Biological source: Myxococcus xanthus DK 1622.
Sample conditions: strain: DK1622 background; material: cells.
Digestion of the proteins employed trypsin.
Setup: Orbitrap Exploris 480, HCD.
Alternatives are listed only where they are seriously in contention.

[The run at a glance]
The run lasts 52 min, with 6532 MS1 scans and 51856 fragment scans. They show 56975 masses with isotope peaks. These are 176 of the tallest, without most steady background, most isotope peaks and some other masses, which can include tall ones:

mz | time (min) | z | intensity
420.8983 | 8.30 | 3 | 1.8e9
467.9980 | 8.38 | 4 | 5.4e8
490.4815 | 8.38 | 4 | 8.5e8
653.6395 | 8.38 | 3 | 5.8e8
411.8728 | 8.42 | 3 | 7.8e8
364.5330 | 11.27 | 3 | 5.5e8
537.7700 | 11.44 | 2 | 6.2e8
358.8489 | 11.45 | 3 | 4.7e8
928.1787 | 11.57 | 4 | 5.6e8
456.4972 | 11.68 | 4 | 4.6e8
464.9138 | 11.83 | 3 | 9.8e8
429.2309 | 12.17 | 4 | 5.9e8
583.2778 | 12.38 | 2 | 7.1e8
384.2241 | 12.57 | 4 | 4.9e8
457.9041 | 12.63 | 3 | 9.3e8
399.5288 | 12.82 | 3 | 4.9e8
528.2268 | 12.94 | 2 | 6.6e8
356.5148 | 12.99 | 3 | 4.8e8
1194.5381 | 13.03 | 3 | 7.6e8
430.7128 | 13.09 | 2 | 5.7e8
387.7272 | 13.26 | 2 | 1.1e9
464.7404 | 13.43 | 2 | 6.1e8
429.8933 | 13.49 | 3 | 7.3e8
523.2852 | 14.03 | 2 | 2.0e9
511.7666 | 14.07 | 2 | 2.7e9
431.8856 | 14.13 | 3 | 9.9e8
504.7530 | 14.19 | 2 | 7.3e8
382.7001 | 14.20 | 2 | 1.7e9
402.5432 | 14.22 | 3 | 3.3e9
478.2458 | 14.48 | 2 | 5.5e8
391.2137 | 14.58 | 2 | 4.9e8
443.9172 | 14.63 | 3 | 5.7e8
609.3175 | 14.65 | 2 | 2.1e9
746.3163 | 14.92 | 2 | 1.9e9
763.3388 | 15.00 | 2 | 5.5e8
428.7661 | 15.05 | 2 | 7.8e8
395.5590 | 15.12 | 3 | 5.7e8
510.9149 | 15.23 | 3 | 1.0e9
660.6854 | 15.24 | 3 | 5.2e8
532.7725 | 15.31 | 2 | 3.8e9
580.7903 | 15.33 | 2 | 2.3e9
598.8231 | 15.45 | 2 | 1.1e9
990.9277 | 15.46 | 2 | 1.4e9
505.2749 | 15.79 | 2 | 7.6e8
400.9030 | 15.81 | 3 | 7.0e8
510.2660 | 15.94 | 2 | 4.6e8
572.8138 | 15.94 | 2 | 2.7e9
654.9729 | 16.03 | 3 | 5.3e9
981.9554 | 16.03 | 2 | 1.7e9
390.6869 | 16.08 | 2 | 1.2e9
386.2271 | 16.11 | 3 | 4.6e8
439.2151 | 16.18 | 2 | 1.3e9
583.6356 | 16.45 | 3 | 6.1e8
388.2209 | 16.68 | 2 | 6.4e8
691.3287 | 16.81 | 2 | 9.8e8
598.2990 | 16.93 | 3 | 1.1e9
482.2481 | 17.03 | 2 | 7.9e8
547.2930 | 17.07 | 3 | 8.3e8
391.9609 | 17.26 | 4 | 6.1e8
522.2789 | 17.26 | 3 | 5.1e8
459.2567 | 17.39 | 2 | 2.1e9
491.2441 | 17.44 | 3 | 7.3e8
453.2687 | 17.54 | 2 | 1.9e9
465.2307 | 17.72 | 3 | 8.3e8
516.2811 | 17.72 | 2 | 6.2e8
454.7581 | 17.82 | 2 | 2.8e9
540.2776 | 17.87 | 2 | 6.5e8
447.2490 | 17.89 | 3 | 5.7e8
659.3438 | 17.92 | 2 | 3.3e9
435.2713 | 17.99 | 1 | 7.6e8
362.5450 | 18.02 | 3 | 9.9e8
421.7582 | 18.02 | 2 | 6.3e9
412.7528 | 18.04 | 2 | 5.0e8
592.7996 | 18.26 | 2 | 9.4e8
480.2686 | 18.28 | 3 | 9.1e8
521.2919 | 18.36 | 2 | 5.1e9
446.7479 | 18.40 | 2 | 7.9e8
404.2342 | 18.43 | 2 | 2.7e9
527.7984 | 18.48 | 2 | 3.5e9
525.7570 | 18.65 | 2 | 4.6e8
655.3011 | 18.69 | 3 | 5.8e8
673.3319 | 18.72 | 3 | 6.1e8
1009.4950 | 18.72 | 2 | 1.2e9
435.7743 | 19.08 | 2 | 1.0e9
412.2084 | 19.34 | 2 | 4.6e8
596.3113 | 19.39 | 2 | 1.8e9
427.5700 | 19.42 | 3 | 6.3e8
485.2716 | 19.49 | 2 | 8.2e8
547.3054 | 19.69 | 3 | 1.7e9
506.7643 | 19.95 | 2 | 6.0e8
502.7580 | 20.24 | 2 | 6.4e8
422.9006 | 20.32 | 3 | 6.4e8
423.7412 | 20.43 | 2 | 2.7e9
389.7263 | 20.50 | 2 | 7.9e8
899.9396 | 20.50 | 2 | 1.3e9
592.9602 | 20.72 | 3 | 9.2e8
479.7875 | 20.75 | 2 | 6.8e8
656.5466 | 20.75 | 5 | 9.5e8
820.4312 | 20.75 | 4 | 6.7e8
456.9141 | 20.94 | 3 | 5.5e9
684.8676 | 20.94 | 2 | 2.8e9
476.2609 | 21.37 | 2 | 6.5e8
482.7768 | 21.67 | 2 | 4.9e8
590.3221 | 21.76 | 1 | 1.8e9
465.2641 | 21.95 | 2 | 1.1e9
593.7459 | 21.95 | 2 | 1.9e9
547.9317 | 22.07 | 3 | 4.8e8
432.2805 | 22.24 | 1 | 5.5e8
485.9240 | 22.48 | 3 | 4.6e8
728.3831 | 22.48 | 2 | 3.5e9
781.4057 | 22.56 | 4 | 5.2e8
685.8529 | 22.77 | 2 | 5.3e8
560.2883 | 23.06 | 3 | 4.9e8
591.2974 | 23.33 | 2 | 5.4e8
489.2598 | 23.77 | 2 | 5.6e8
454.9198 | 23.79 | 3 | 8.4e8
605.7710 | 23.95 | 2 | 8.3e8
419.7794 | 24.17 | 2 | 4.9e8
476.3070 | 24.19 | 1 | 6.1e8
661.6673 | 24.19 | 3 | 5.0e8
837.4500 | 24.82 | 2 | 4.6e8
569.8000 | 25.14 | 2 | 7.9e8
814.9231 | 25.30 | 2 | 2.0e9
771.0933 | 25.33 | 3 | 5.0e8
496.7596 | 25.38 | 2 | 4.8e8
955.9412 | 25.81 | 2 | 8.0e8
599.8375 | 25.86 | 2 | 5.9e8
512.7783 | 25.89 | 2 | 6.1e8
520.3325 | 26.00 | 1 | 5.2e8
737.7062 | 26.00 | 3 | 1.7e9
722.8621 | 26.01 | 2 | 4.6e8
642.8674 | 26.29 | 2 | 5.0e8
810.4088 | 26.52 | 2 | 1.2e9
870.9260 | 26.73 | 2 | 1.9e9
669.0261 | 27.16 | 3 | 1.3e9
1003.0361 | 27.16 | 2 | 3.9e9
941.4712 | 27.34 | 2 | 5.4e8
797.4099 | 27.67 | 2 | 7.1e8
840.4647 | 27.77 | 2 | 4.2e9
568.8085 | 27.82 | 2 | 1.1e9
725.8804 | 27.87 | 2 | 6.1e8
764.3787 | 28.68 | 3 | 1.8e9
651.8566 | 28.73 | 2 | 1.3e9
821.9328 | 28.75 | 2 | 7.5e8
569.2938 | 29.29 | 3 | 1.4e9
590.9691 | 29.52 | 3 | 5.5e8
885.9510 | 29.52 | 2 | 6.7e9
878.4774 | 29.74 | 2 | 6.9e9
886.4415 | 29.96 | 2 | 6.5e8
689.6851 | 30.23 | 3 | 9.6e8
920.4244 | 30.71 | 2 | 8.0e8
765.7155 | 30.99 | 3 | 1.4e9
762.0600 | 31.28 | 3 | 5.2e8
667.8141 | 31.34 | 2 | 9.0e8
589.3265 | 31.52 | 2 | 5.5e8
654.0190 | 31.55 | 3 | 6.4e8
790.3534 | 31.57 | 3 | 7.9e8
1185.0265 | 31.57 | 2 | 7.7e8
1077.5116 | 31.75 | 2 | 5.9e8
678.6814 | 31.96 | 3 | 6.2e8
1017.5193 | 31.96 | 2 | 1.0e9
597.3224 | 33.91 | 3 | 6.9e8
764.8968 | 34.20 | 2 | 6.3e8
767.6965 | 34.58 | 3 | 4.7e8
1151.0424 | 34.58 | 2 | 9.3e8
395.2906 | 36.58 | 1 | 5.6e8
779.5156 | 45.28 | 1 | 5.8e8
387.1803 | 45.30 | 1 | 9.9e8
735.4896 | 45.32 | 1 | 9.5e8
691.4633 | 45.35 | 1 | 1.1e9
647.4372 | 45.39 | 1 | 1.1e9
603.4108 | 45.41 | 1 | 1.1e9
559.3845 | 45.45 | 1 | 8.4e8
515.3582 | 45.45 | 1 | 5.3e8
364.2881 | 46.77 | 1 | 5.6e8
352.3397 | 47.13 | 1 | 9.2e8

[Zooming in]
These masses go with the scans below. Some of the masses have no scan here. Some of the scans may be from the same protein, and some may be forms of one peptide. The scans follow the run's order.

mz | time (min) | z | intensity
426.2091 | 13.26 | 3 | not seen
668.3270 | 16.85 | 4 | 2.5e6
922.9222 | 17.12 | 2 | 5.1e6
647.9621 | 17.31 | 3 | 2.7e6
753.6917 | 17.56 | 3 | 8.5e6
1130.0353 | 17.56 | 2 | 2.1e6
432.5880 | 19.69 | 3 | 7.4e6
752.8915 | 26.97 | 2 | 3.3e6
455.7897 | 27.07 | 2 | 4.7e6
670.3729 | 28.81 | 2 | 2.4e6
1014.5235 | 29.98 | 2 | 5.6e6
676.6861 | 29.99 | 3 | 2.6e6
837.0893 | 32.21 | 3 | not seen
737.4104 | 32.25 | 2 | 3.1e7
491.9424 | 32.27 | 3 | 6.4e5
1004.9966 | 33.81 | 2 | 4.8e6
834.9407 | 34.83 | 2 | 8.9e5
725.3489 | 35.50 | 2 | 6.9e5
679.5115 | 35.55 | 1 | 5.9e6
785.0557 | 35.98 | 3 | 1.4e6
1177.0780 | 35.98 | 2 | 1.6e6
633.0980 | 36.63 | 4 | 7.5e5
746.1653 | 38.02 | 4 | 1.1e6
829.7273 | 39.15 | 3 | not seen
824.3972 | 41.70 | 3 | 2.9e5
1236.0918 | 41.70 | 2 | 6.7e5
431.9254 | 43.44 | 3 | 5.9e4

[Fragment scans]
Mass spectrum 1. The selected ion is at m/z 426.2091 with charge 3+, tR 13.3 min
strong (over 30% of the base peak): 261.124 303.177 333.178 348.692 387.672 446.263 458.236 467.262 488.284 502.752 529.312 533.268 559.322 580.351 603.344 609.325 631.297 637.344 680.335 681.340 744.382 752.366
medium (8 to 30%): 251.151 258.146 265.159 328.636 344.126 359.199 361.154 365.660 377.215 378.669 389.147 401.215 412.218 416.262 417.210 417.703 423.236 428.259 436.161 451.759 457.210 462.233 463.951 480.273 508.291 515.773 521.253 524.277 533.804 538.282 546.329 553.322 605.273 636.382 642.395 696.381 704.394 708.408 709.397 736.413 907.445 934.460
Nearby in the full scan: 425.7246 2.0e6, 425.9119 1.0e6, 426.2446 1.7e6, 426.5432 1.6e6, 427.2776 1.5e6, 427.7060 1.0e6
What each peak is: 529.31 is y4, 265.16 is y4(2+), 642.40 is y5 +L, 451.76 is y7(2+) +PY, 480.27 is y8(2+) +G
Potential peptides:
1. SDDGPYLPERK | 0.90
Source protein: Serine/threonine kinase family protein (MXAN_0018, Q1DGC2)

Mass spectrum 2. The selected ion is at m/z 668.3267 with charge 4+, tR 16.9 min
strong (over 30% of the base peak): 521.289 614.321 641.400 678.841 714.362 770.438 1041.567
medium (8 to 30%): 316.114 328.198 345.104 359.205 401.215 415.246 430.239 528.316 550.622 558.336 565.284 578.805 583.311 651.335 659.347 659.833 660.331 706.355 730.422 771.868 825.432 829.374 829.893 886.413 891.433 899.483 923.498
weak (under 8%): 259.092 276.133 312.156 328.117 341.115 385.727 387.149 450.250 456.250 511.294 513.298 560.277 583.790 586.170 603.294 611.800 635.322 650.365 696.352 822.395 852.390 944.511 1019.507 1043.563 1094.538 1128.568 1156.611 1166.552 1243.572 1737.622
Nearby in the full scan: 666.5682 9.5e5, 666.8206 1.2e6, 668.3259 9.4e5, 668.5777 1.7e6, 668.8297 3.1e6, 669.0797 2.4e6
What each peak is: 359.21 is y3 +PSR, 430.24 is y4 +A, 558.34 is y5 +K, 730.42 is y7 +TA, 415.25 is y8(2+) +V, 944.51 is y9 +D, 1041.57 is y10 +P, 521.29 is y10(2+), 1156.61 is y11 +D, 578.81 is y11(2+), 614.32 is y12(2+) +A, 678.84 is y13(2+) +E, 714.36 is y14(2+) +A, 771.87 is y15(2+) +D, 829.37 is y16(2+) +D, 886.41 is y17(2+) +N, 328.20 is b3 +KQA, 528.32 is b5 +SL, 641.40 is b6 +L, 770.44 is b7 +E, 385.73 is b7(2+), 899.48 is b8 +E, 450.25 is b8(2+), 1128.57 is b10 +ND, 1243.57 is b11 +D, 511.29 is b5-NH3, 259.09 is int EE, 312.16 is int PDV, 316.11 is int DAE, 328.12 is int DPD, 345.10 is int NDD, 387.15 is int DAEA
Potential peptides:
1. KQASLLEENDDAEADPDVTAKAPSR | 0.99
Source protein: Helicase HerA central domain-containing protein (MXAN_4539, Q1D3R6)

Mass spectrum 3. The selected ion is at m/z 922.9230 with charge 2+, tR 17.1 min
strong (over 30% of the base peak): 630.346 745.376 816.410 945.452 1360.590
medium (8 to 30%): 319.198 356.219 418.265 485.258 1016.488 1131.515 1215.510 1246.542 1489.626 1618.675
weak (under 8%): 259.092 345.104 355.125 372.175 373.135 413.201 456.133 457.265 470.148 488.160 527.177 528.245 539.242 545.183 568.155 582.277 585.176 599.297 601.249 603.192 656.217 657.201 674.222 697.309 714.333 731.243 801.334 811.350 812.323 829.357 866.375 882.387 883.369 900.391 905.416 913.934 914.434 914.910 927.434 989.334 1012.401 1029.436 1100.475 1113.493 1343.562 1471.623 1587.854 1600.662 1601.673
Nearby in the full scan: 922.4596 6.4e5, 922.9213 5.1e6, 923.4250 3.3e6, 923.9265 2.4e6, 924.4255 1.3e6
What each peak is: 319.20 is y3 +TAK, 418.27 is y4 +V, 630.35 is y6 +PD, 745.38 is y7 +D, 816.41 is y8 +A, 945.45 is y9 +E, 1016.49 is y10 +A, 1131.52 is y11 +D, 1246.54 is y12 +D, 1360.59 is y13 +N, 1489.63 is y14 +E, 1618.68 is y15 +E, 866.38 is y16(2+) +L, 356.22 is b3 +LLE, 485.26 is b4 +E, 599.30 is b5 +N, 714.33 is b6 +D, 829.36 is b7 +D, 900.39 is b8 +A, 1029.44 is b9 +E, 1100.48 is b10 +A, 1215.51 is b11 +D, 927.43 is y9-H2O, 1113.49 is y11-H2O, 1343.56 is y13-NH3, 1471.62 is y14-H2O, 1600.66 is y15-H2O, 801.33 is y15-NH3(2+), 582.28 is b5-NH3, 697.31 is b6-NH3, 811.35 is b7-H2O, 812.32 is b7-NH3, 882.39 is b8-H2O, 883.37 is b8-NH3, 1012.40 is b9-NH3, 457.27 is a4, 259.09 is int EE, 345.10 is int NDD, 355.13 is int EEN-H2O, 372.18 is int LEE, 373.14 is int EEN, 413.20 is int PDVT, 488.16 is int EEND, 1601.67 is y15-H2O+i
Potential peptides:
1. LLEENDDAEADPDVTAK | 0.99
Source protein: Helicase HerA central domain-containing protein (MXAN_4539, Q1D3R6)

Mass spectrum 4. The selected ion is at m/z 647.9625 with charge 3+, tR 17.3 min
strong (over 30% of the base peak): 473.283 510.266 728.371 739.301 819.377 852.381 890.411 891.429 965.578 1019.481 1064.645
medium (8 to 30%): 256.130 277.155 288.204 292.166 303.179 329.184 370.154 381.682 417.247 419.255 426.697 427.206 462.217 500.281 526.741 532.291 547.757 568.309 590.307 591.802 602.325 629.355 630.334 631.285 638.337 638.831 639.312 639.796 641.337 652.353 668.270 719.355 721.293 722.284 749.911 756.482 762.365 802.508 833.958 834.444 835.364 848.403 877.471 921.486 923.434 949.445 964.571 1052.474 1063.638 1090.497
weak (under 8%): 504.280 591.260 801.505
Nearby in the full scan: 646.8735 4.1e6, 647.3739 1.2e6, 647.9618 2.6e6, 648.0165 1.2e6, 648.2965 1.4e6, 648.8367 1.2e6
What each peak is: 303.18 is y3 +AGR, 473.28 is y5 +GL, 602.33 is y6 +E, 762.37 is y7 +C(+57.02), 381.68 is y7(2+), 819.38 is y8 +G, 890.41 is y9 +A, 1090.50 is y11 +AE, 668.27 is b6, 739.30 is b7 +A, 370.15 is b7(2+), 852.38 is b8 +L, 426.70 is b8(2+), 923.43 is b9 +A, 462.22 is b9(2+), 1052.47 is b10 +E, 526.74 is b10(2+), 721.29 is b7-H2O, 722.28 is b7-NH3, 835.36 is b8-NH3
Potential peptides:
1. QHGSEEALAEAGC(+57.02)EGLAGR | 0.99
Source protein: Spermidine synthase (MXAN_5093, Q1D276)

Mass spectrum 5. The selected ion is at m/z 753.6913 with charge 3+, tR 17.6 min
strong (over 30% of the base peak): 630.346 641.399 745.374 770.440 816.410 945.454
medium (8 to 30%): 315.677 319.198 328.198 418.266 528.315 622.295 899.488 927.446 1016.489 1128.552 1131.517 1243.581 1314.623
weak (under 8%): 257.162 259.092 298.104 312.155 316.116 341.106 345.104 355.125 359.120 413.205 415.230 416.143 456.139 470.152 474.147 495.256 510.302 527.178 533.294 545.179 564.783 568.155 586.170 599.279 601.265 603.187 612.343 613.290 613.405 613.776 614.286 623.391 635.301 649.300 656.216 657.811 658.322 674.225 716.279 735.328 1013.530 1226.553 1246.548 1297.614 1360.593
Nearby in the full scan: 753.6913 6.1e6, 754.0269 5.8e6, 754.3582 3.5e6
Against scan 2, the neutral mass is about 411.23 Da lighter. The peaks in common include that scan's b3, b5, b6, b7, b8, b10 and b11. Shifted by that mass, divided by the ion's charge: that scan's y7 to 319.20 (y3 here), y9 to 533.29 (y5 here), y10 to 630.35 (y6 here), y10(2+) to 315.68 (y6(2+) here), y11 to 745.37 (y7 here).
What each peak is: 319.20 is y3 +TAK, 418.27 is y4 +V, 533.29 is y5 +D, 630.35 is y6 +P, 315.68 is y6(2+), 745.37 is y7 +D, 816.41 is y8 +A, 945.45 is y9 +E, 1016.49 is y10 +A, 1131.52 is y11 +D, 1246.55 is y12 +D, 1360.59 is y13 +N, 257.16 is b2 +KQ, 328.20 is b3 +A, 415.23 is b4 +S, 528.32 is b5 +L, 641.40 is b6 +L, 770.44 is b7 +E, 899.49 is b8 +E, 1013.53 is b9 +N, 1128.55 is b10 +D, 564.78 is b10(2+), 1243.58 is b11 +D, 622.30 is b11(2+), 1314.62 is b12 +A, 657.81 is b12(2+), 927.45 is y9-H2O, 510.30 is b5-H2O, 623.39 is b6-H2O, 1226.55 is b11-NH3, 613.29 is b11-H2O(2+), 613.78 is b11-NH3(2+), 649.30 is b12-NH3(2+), 613.41 is a6, 259.09 is int EE, 298.10 is int DAE-H2O, 312.16 is int PDV, 316.12 is int DAE, 345.10 is int NDD, 359.12 is int END, 413.21 is int PDVT, 416.14 is int NDDA, 474.15 is int ENDD
Potential peptides:
1. KQASLLEENDDAEADPDVTAK | 0.99
Source protein: Helicase HerA central domain-containing protein (MXAN_4539, Q1D3R6)

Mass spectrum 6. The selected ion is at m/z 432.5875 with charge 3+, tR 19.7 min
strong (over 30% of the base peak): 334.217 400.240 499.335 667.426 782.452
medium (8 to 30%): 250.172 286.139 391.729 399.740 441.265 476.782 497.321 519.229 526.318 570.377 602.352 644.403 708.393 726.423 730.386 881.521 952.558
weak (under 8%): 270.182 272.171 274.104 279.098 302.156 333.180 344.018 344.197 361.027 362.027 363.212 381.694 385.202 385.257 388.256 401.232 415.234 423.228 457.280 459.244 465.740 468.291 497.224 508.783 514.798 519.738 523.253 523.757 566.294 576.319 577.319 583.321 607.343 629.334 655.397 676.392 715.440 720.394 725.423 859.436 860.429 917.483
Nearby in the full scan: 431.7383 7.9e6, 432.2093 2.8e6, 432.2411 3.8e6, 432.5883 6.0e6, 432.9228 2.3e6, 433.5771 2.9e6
What each peak is: 499.34 is y4, 250.17 is y4(2+), 570.38 is y5 +A, 667.43 is y6 +P, 334.22 is y6(2+), 782.45 is y7 +D, 391.73 is y7(2+), 881.52 is y8 +V, 441.27 is y8(2+), 952.56 is y9 +A, 476.78 is y9(2+), 526.32 is y10(2+) +V, 344.20 is b3 +LMV, 415.23 is b4 +A, 629.33 is b6 +VD, 385.26 is y3-NH3, 583.32 is y11-NH3(2+), 270.18 is int VAV, 286.14 is int AVD, 302.16 is int MVA
Potential peptides:
1. LMVAVDPAPVKR | 0.99
Source protein: Helicase HerA central domain-containing protein (MXAN_4539, Q1D3R6)

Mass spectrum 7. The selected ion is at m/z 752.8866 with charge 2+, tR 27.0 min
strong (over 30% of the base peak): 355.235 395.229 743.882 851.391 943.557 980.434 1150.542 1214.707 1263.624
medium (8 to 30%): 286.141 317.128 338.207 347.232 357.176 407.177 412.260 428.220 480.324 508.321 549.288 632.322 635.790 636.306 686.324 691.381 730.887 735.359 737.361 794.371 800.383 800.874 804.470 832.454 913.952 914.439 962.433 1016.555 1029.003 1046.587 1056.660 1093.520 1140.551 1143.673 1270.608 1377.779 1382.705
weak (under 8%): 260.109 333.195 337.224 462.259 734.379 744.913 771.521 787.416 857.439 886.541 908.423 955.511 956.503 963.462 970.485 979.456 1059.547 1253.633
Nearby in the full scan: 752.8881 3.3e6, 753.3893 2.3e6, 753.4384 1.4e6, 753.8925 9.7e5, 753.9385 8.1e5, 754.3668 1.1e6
What each peak is: 347.23 is y3 +LSK, 462.26 is y4 +D, 549.29 is y5 +S, 737.36 is y7 +GM, 794.37 is y8 +G, 851.39 is y9 +G, 980.43 is y10 +E, 1093.52 is y11 +L, 1150.54 is y12 +G, 1263.62 is y13 +L, 632.32 is y13(2+), 355.24 is b3 +QLL, 412.26 is b4 +G, 956.50 is b10, 962.43 is y10-H2O, 337.22 is b3-H2O, 338.21 is b3-NH3, 395.23 is b4-NH3, 508.32 is b5-NH3, 1140.55 is b12-H2O, 1253.63 is b13-H2O, 743.88 is p-H2O(2+), 357.18 is int GLEG
Potential peptides:
1. QLLGLEGGGMSDLSK | 0.99
Source protein: Chemotaxis protein CheW (cheW, Q1D8X1)
Likely also present: KYASIGDVIVVSVR/2 at m/z 753.44, with 886.54 is y8, 943.56 is y9, 1046.59 is b10, 1143.67 is y11, 1214.71 is y12, 1377.78 is y13

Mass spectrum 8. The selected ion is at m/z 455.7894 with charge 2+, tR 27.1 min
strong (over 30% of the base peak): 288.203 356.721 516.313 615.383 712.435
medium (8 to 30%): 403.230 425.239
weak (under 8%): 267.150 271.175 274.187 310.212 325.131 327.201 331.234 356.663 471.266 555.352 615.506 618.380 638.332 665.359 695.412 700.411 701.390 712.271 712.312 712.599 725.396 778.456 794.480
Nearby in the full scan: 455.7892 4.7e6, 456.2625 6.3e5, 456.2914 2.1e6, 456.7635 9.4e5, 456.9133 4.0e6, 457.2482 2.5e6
What each peak is: 288.20 is y2 +LR, 403.23 is y3 +D, 516.31 is y4 +L, 615.38 is y5 +V, 712.44 is y6 +P, 356.72 is y6(2+), 271.18 is y2-NH3, 695.41 is y6-NH3, 794.48 is y7-NH3, 310.21 is int PVL, 425.24 is int PVLD
Potential peptides:
1. VVPVLDLR | 0.99
Source protein: Chemotaxis protein CheW (cheW, Q1D8X1)

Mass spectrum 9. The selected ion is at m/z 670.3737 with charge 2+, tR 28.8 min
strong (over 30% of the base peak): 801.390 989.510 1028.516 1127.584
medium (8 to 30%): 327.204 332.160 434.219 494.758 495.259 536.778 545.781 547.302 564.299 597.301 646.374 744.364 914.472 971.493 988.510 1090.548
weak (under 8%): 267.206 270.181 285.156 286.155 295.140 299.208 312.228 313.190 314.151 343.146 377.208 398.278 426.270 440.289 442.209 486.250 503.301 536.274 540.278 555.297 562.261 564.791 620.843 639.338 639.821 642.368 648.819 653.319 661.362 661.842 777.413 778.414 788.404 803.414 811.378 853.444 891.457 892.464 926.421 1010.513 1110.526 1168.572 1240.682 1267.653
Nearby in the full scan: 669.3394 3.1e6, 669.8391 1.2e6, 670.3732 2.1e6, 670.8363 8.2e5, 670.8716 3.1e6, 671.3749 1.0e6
What each peak is: 540.28 is y4, 597.30 is y5 +G, 744.36 is y6 +F, 801.39 is y7 +G, 914.47 is y8 +L, 971.49 is y9 +G, 486.25 is y9(2+), 1028.52 is y10 +G, 1127.58 is y11 +V, 564.30 is y11(2+), 1240.68 is y12 +L, 620.84 is y12(2+), 312.23 is b3 +VLV, 426.27 is b5 +GG, 1010.51 is y10-H2O, 555.30 is y11-H2O(2+), 398.28 is a5, 661.36 is p-H2O(2+), 270.18 is int LVG, 285.16 is int GGLG, 327.20 is int LVGG
Potential peptides:
1. VLVGGLGFGYTTR | 0.99
Source protein: Spermidine synthase (MXAN_5093, Q1D276)

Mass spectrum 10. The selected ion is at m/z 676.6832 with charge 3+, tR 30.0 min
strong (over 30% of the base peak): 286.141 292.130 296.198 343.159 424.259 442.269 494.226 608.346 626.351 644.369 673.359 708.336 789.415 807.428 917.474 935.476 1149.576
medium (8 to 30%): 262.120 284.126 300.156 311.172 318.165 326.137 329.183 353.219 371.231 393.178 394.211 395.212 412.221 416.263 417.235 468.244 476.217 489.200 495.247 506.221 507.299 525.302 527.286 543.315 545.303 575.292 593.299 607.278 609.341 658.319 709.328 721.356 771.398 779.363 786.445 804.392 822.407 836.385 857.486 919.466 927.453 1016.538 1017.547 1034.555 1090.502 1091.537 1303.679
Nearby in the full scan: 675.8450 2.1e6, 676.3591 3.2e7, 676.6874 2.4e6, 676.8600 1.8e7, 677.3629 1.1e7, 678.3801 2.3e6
What each peak is: 416.26 is y4, 545.30 is y5 +E, 673.36 is y6 +Q, 786.45 is y7 +I, 857.49 is y8 +A, 1303.68 is y12, 527.29 is y5-H2O, 919.47 is b9-H2O
Potential peptides:
1. EQPALSVPDAYAIQEAGIR | 0.90
Source protein: 4-oxalocrotonate decarboxylase (MXAN_0925, Q1DDT7)

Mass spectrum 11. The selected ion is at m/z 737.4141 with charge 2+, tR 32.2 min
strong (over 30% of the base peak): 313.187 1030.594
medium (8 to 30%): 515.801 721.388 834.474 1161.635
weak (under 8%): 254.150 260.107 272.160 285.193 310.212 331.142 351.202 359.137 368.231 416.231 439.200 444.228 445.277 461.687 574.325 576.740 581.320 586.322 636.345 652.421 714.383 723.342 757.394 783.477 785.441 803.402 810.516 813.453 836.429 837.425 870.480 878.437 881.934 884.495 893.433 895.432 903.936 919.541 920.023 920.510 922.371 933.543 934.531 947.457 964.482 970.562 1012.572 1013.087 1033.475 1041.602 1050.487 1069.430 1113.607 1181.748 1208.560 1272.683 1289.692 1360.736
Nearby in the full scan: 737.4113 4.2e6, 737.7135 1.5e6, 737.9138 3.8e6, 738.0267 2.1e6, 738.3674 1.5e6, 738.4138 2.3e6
What each peak is: 445.28 is y4, 574.33 is y5 +E, 721.39 is y6 +F, 834.47 is y7 +L, 933.54 is y8 +V, 1030.59 is y9 +P, 515.80 is y9(2+), 1161.64 is y10 +M, 581.32 is y10(2+), 1289.69 is y11 +Q, 1360.74 is y12 +A, 313.19 is b3 +IAQ, 444.23 is b4 +M, 636.35 is y11-H2O(2+), 285.19 is a3, 416.23 is a4, 260.11 is int QM, 310.21 is int PVL, 331.14 is int AQM, 586.32 is int PVLFE, 714.38 is int PVLFEQ
Potential peptides:
1. IAQMPVLFEQVAK | 0.90
Source protein: Helicase HerA central domain-containing protein (MXAN_4539, Q1D3R6)

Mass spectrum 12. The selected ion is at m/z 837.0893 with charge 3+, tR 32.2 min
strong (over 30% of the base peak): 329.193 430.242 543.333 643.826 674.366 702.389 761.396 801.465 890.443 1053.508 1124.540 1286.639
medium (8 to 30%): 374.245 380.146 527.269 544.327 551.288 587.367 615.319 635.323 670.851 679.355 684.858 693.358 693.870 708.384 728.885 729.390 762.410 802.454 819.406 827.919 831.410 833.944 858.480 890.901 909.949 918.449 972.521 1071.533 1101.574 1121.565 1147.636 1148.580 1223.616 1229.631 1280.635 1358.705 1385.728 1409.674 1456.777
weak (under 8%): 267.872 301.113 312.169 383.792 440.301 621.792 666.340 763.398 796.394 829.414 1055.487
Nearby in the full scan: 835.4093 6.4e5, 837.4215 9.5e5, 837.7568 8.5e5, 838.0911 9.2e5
What each peak is: 329.19 is y3 +PGR, 430.24 is y4 +T, 543.33 is y5 +L, 674.37 is y6 +M, 761.40 is y7 +S, 890.44 is y8 +E, 1053.51 is y9 +Y, 1124.54 is y10 +A, 1223.62 is y11 +V, 1280.64 is y12 +G, 440.30 is b4, 587.37 is b5 +F, 702.39 is b6 +D, 801.47 is b7 +V, 858.48 is b8 +G, 972.52 is b9 +N, 1101.57 is b10 +E, 551.29 is b10(2+), 1229.63 is b11 +Q, 615.32 is b11(2+), 1286.64 is b12 +G, 643.83 is b12(2+), 1385.73 is b13 +V, 693.36 is b13(2+), 1456.78 is b14 +A, 728.89 is b14(2+), 918.45 is b17(2+) +YES, 312.17 is y3-NH3, 635.32 is b12-NH3(2+), 684.86 is b13-NH3(2+), 909.95 is b17-NH3(2+), 831.41 is p-NH3(3+), 301.11 is int GNE, 380.15 is int YES, 729.39 is b14(2+)+i
Potential peptides:
1. RLGIFDVGNEQGVAYESMLTPGR | 0.99
Source protein: Helicase HerA central domain-containing protein (MXAN_4539, Q1D3R6)

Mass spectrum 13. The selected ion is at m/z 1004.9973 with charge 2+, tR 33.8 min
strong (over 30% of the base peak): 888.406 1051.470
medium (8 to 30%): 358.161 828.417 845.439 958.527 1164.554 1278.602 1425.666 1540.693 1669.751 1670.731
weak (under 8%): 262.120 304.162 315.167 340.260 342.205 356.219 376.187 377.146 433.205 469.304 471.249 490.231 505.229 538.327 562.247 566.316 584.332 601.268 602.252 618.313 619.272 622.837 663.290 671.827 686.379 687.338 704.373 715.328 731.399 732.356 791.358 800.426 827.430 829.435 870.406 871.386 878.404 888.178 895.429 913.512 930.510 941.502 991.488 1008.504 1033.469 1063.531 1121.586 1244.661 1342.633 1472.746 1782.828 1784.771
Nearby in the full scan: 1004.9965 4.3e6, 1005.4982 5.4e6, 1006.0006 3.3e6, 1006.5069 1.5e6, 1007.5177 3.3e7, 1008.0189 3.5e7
What each peak is: 304.16 is y2 +ER, 433.21 is y3 +E, 562.25 is y4 +E, 663.29 is y5 +T, 791.36 is y6 +Q, 888.41 is y7 +P, 1051.47 is y8 +Y, 1164.55 is y9 +I, 1278.60 is y10 +N, 1425.67 is y11 +F, 1540.69 is y12 +D, 1669.75 is y13 +E, 1782.83 is y14 +L, 340.26 is b3 +LLL, 469.30 is b4 +E, 584.33 is b5 +D, 731.40 is b6 +F, 845.44 is b7 +N, 958.53 is b8 +I, 1121.59 is b9 +Y, 870.41 is y7-H2O, 871.39 is y7-NH3, 1033.47 is y8-H2O, 566.32 is b5-H2O, 827.43 is b7-H2O, 828.42 is b7-NH3, 941.50 is b8-NH3, 262.12 is int FN, 356.22 is int LLE, 358.16 is int LED, 377.15 is int DFN, 471.25 is int LLED, 490.23 is int DFNI, 505.23 is int LEDF
Potential peptides:
1. LLLEDFNIYPQTEEER | 0.99
Source protein: Helicase HerA central domain-containing protein (MXAN_4539, Q1D3R6)

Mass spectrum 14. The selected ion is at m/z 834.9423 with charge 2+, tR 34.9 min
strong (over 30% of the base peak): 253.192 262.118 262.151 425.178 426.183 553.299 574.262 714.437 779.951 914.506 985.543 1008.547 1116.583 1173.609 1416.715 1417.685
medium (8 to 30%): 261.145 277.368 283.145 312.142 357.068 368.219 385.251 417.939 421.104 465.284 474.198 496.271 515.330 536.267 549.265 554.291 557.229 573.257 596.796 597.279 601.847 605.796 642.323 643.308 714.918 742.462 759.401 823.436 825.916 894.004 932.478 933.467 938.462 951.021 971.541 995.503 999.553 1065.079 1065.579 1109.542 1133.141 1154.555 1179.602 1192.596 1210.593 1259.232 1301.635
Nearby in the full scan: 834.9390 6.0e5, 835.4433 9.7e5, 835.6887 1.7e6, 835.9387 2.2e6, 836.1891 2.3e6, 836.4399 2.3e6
What each peak is: no ion series assigned
Potential peptides: unknown

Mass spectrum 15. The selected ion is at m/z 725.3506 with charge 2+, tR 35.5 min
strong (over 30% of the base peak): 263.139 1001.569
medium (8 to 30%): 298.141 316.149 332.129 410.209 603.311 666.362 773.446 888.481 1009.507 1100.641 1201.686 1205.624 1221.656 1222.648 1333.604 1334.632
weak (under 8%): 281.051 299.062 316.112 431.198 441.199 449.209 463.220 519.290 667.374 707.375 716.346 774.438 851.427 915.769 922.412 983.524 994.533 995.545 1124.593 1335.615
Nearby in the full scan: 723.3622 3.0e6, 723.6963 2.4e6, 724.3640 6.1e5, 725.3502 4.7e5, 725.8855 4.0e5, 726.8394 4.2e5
What each peak is: no ion series assigned
Potential peptides: unidentified

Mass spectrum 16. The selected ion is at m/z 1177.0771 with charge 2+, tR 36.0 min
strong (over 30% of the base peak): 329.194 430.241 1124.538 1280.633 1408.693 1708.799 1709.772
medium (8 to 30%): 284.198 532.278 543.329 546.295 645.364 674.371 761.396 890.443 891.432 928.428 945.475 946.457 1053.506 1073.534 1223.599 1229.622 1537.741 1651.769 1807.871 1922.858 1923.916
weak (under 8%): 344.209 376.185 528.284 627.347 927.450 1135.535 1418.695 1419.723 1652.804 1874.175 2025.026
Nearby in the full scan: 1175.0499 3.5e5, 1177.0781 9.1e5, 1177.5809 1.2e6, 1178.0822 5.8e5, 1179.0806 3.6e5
Compared with scan 12, the neutral mass is about 156.11 Da lighter. The peaks in common include that scan's y5, y6, y7, y8, y9, y10, y11 and y12. Moved by the same mass: scan 12's b4 to 284.20 (b3 here), b6 to 546.30 (b5 here), b7 to 645.36 (b6 here), b10 to 945.48 (b9 here), b11 to 1073.53 (b10 here).
What each peak is: 329.19 is y3 +PGR, 430.24 is y4 +T, 543.33 is y5 +L, 674.37 is y6 +M, 761.40 is y7 +S, 890.44 is y8 +E, 1053.51 is y9 +Y, 1124.54 is y10 +A, 1223.60 is y11 +V, 1280.63 is y12 +G, 1408.69 is y13 +Q, 1537.74 is y14 +E, 1651.77 is y15 +N, 1708.80 is y16 +G, 1807.87 is y17 +V, 284.20 is b3 +LGI, 546.30 is b5 +FD, 645.36 is b6 +V, 945.48 is b9 +GNE, 1073.53 is b10 +Q, 1229.62 is b12 +GV, 1923.92 is b18, 528.28 is b5-H2O, 627.35 is b6-H2O, 927.45 is b9-H2O, 928.43 is b9-NH3, 376.19 is int IFD
Potential peptides:
1. LGIFDVGNEQGVAYESMLTPGR | 0.99
Source protein: Helicase HerA central domain-containing protein (MXAN_4539, Q1D3R6)

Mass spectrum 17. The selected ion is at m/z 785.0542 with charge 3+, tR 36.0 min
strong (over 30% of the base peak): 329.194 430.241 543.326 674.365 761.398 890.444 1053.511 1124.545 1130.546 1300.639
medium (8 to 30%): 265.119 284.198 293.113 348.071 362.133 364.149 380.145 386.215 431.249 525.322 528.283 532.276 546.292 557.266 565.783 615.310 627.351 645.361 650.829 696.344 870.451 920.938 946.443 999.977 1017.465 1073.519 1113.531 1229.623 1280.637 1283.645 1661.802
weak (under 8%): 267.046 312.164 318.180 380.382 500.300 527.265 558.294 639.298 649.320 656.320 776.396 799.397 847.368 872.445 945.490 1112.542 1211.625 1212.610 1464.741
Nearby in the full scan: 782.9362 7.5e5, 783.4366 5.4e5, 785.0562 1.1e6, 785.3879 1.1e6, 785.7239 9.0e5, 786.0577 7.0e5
The same neutral mass as scan 16, in a different charge state and at about the same time. Recurring here: scan 16's y4, y5, y6, y7, y8, y9, y10 and y12.
What each peak is: 329.19 is y3 +PGR, 430.24 is y4 +T, 543.33 is y5 +L, 674.37 is y6 +M, 761.40 is y7 +S, 890.44 is y8 +E, 1053.51 is y9 +Y, 527.27 is y9(2+), 1124.55 is y10 +A, 1280.64 is y12 +GV, 284.20 is b3 +LGI, 546.29 is b5 +FD, 645.36 is b6 +V, 1073.52 is b10, 1130.55 is b11 +G, 1229.62 is b12 +V, 1300.64 is b13 +A, 312.16 is y3-NH3, 525.32 is y5-H2O, 696.34 is y13-NH3(2+), 528.28 is b5-H2O, 627.35 is b6-H2O, 799.40 is b8-NH3, 1112.54 is b11-H2O, 1113.53 is b11-NH3, 1211.63 is b12-H2O, 1283.65 is b13-NH3, 1661.80 is b16-H2O, 265.12 is int YE-CO, 293.11 is int YE, 318.18 is int GIF, 362.13 is int YES-H2O, 364.15 is int AYE, 380.15 is int YES
Potential peptides:
1. LGIFDVGNEQGVAYESMLTPGR | 0.99
Source protein: Helicase HerA central domain-containing protein (MXAN_4539, Q1D3R6)

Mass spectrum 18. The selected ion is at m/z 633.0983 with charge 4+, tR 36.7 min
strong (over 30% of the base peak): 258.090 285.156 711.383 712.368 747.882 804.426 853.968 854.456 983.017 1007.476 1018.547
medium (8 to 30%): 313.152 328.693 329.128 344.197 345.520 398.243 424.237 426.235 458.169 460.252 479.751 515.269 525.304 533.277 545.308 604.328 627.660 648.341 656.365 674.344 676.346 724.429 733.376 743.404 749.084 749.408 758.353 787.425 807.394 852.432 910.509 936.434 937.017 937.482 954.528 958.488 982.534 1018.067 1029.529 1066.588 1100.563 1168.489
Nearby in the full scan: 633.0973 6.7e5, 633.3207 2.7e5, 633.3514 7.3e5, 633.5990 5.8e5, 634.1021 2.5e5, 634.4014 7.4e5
What each peak is: 648.34 is y12(2+), 712.37 is y14(2+) +GA, 747.88 is y15(2+) +A, 804.43 is y16(2+) +L, 853.97 is y17(2+) +V, 910.51 is y18(2+) +I, 982.53 is y20(2+) +GS, 1018.07 is y21(2+) +A, 1066.59 is y22(2+) +P, 711.38 is y22(3+), 749.08 is y23(3+) +L, 285.16 is b3 +GQV, 398.24 is b4 +L, 313.15 is int PAGS, 426.24 is int PAGSI, 525.30 is int PAGSIV
Potential peptides:
1. GQVLPAGSIVLAGAATAAHMLRPGDR | 0.90
Source protein: 4-oxalocrotonate decarboxylase (MXAN_0925, Q1DDT7)

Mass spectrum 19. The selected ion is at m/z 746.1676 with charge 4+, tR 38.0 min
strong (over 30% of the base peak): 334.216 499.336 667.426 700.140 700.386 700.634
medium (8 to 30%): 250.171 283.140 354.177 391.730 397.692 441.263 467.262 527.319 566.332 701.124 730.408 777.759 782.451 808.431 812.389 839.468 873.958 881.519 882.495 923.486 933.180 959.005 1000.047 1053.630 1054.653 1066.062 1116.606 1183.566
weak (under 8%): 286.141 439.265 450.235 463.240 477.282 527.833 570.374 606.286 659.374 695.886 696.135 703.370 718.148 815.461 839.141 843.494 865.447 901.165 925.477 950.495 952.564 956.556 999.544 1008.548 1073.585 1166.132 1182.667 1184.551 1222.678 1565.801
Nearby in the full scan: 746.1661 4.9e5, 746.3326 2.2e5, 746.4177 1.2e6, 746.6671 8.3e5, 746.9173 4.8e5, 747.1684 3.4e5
Compared with scan 6, the neutral mass is about 1685.90 Da heavier. The peaks in common include scan 6's y5, y6, y6(2+), y7, y7(2+), y8, y8(2+) and y9.
What each peak is: 499.34 is y4, 250.17 is y4(2+), 570.37 is y5 +A, 667.43 is y6 +P, 334.22 is y6(2+), 782.45 is y7 +D, 391.73 is y7(2+), 881.52 is y8 +V, 441.26 is y8(2+), 952.56 is y9 +A, 1182.67 is y11 +MV, 999.54 is y18(2+), 1116.61 is y20(2+) +SF, 1166.13 is y21(2+) +V, 777.76 is y21(3+), 1222.68 is y22(2+) +L, 815.46 is y22(3+), 839.14 is y23(3+) +A, 933.18 is y26(3+) +PGQ, 700.14 is y26(4+), 467.26 is b5, 450.24 is b5-NH3, 439.27 is a5, 283.14 is int PGQ, 286.14 is int AVD, 354.18 is int APGQ, 566.33 is int PGQALV, 700.39 is y26(4+)+i, 700.63 is y26(4+)+2i, 839.47 is y23(3+)+i, 1000.05 is y18(2+)+i
Potential peptides:
1. LAPGQALVSFSNFTRPLMVAVDPAPVKR | 0.90
Source protein: Helicase HerA central domain-containing protein (MXAN_4539, Q1D3R6)

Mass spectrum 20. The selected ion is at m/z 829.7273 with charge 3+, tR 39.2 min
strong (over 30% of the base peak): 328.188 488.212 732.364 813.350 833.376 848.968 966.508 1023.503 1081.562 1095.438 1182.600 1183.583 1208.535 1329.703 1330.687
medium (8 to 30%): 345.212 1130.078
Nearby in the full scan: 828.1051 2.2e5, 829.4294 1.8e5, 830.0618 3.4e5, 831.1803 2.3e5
What each peak is: 833.38 is y7, 1095.44 is y9 +DM(+15.99), 1208.54 is y10 +L, 966.51 is b9
Potential peptides:
1. FSSLSPYALAEILDM(+15.99)SDAQQER | 0.60
2. other | 0.40
Source protein: Helicase HerA central domain-containing protein (MXAN_4539, Q1D3R6), if the peptide is right

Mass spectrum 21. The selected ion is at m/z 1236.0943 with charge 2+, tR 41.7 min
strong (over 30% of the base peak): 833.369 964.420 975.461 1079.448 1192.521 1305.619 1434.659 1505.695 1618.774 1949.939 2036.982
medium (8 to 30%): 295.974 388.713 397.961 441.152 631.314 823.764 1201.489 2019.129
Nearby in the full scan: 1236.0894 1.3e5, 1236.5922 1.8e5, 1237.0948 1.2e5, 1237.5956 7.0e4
What each peak is: 631.31 is y5, 833.37 is y7 +SD, 964.42 is y8 +M, 1079.45 is y9 +D, 1192.52 is y10 +L, 1305.62 is y11 +I, 1434.66 is y12 +E, 1505.70 is y13 +A, 1618.77 is y14 +L, 1949.94 is y17 +PYA, 975.46 is y17(2+), 2036.98 is y18 +S
Potential peptides:
1. FSSLSPYALAEILDMSDAQQER | 0.99
Source protein: Helicase HerA central domain-containing protein (MXAN_4539, Q1D3R6)

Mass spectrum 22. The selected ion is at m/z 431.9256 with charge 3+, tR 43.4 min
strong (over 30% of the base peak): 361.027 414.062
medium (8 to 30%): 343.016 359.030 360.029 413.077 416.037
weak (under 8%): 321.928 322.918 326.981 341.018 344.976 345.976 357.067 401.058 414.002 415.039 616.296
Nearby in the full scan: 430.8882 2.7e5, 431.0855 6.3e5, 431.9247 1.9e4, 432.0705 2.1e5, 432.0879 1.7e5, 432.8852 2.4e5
What each peak is: no ion series assigned
Potential peptides: no confident match

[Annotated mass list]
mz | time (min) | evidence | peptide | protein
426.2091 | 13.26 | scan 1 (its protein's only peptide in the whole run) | SDDGPYLPERK | Serine/threonine kinase family protein (Q1DGC2) (rests on one peptide)
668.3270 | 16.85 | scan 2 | KQASLLEENDDAEADPDVTAKAPSR | Helicase HerA central domain-containing protein (Q1D3R6)
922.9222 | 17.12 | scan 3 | LLEENDDAEADPDVTAK | Helicase HerA central domain-containing protein (Q1D3R6)
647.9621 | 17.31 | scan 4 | QHGSEEALAEAGC(+57.02)EGLAGR | Spermidine synthase (Q1D276)
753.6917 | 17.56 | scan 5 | KQASLLEENDDAEADPDVTAK | Helicase HerA central domain-containing protein (Q1D3R6)
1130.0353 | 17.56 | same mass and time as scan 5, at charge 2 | KQASLLEENDDAEADPDVTAK | Helicase HerA central domain-containing protein (Q1D3R6)
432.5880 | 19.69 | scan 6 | LMVAVDPAPVKR | Helicase HerA central domain-containing protein (Q1D3R6)
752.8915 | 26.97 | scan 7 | QLLGLEGGGMSDLSK | cheW
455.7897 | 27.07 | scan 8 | VVPVLDLR | cheW
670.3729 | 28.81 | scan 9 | VLVGGLGFGYTTR | Spermidine synthase (Q1D276)
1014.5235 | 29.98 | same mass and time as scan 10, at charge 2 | EQPALSVPDAYAIQEAGIR | 4-oxalocrotonate decarboxylase (Q1DDT7)
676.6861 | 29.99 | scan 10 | EQPALSVPDAYAIQEAGIR | 4-oxalocrotonate decarboxylase (Q1DDT7)
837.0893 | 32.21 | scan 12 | RLGIFDVGNEQGVAYESMLTPGR | Helicase HerA central domain-containing protein (Q1D3R6)
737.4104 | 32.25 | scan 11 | IAQMPVLFEQVAK | Helicase HerA central domain-containing protein (Q1D3R6)
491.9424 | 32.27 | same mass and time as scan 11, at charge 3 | IAQMPVLFEQVAK | Helicase HerA central domain-containing protein (Q1D3R6)
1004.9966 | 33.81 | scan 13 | LLLEDFNIYPQTEEER | Helicase HerA central domain-containing protein (Q1D3R6)
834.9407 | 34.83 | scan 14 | no label | -
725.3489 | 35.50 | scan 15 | no label | -
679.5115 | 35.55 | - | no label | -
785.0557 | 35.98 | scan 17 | LGIFDVGNEQGVAYESMLTPGR | Helicase HerA central domain-containing protein (Q1D3R6)
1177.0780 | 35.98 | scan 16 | LGIFDVGNEQGVAYESMLTPGR | Helicase HerA central domain-containing protein (Q1D3R6)
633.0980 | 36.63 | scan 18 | GQVLPAGSIVLAGAATAAHMLRPGDR | 4-oxalocrotonate decarboxylase (Q1DDT7)
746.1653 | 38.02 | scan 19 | LAPGQALVSFSNFTRPLMVAVDPAPVKR | Helicase HerA central domain-containing protein (Q1D3R6)
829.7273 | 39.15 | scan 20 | FSSLSPYALAEILDM(+15.99)SDAQQER (uncertain) | Helicase HerA central domain-containing protein (Q1D3R6), if the peptide is right
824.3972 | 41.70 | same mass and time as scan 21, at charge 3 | FSSLSPYALAEILDMSDAQQER | Helicase HerA central domain-containing protein (Q1D3R6)
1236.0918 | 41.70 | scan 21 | FSSLSPYALAEILDMSDAQQER | Helicase HerA central domain-containing protein (Q1D3R6)
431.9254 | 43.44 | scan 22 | no label | -

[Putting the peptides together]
- Scans 2, 3, 5, 6, 11, 12, 13, 16, 17, 19 and 21: 10 peptides of Helicase HerA central domain-containing protein (MXAN_4539, Q1D3R6). These scans cover residues 398-419, 429-444, 494-518, 560-582, 645-657 and 722-749 of its 753 residues. Scan 20 may belong here too.
- Scans 4 and 9: 2 peptides of Spermidine synthase (MXAN_5093, Q1D276). These scans cover residues 41-59 and 64-76 of its 227 residues.
- Scans 7 and 8: 2 peptides of Chemotaxis protein CheW (cheW, Q1D8X1). These scans cover residues 106-128 of its 194 residues.
- Scans 10 and 18: 2 peptides of 4-oxalocrotonate decarboxylase (MXAN_0925, Q1DDT7). These scans cover residues 30-48 and 220-245 of its 261 residues.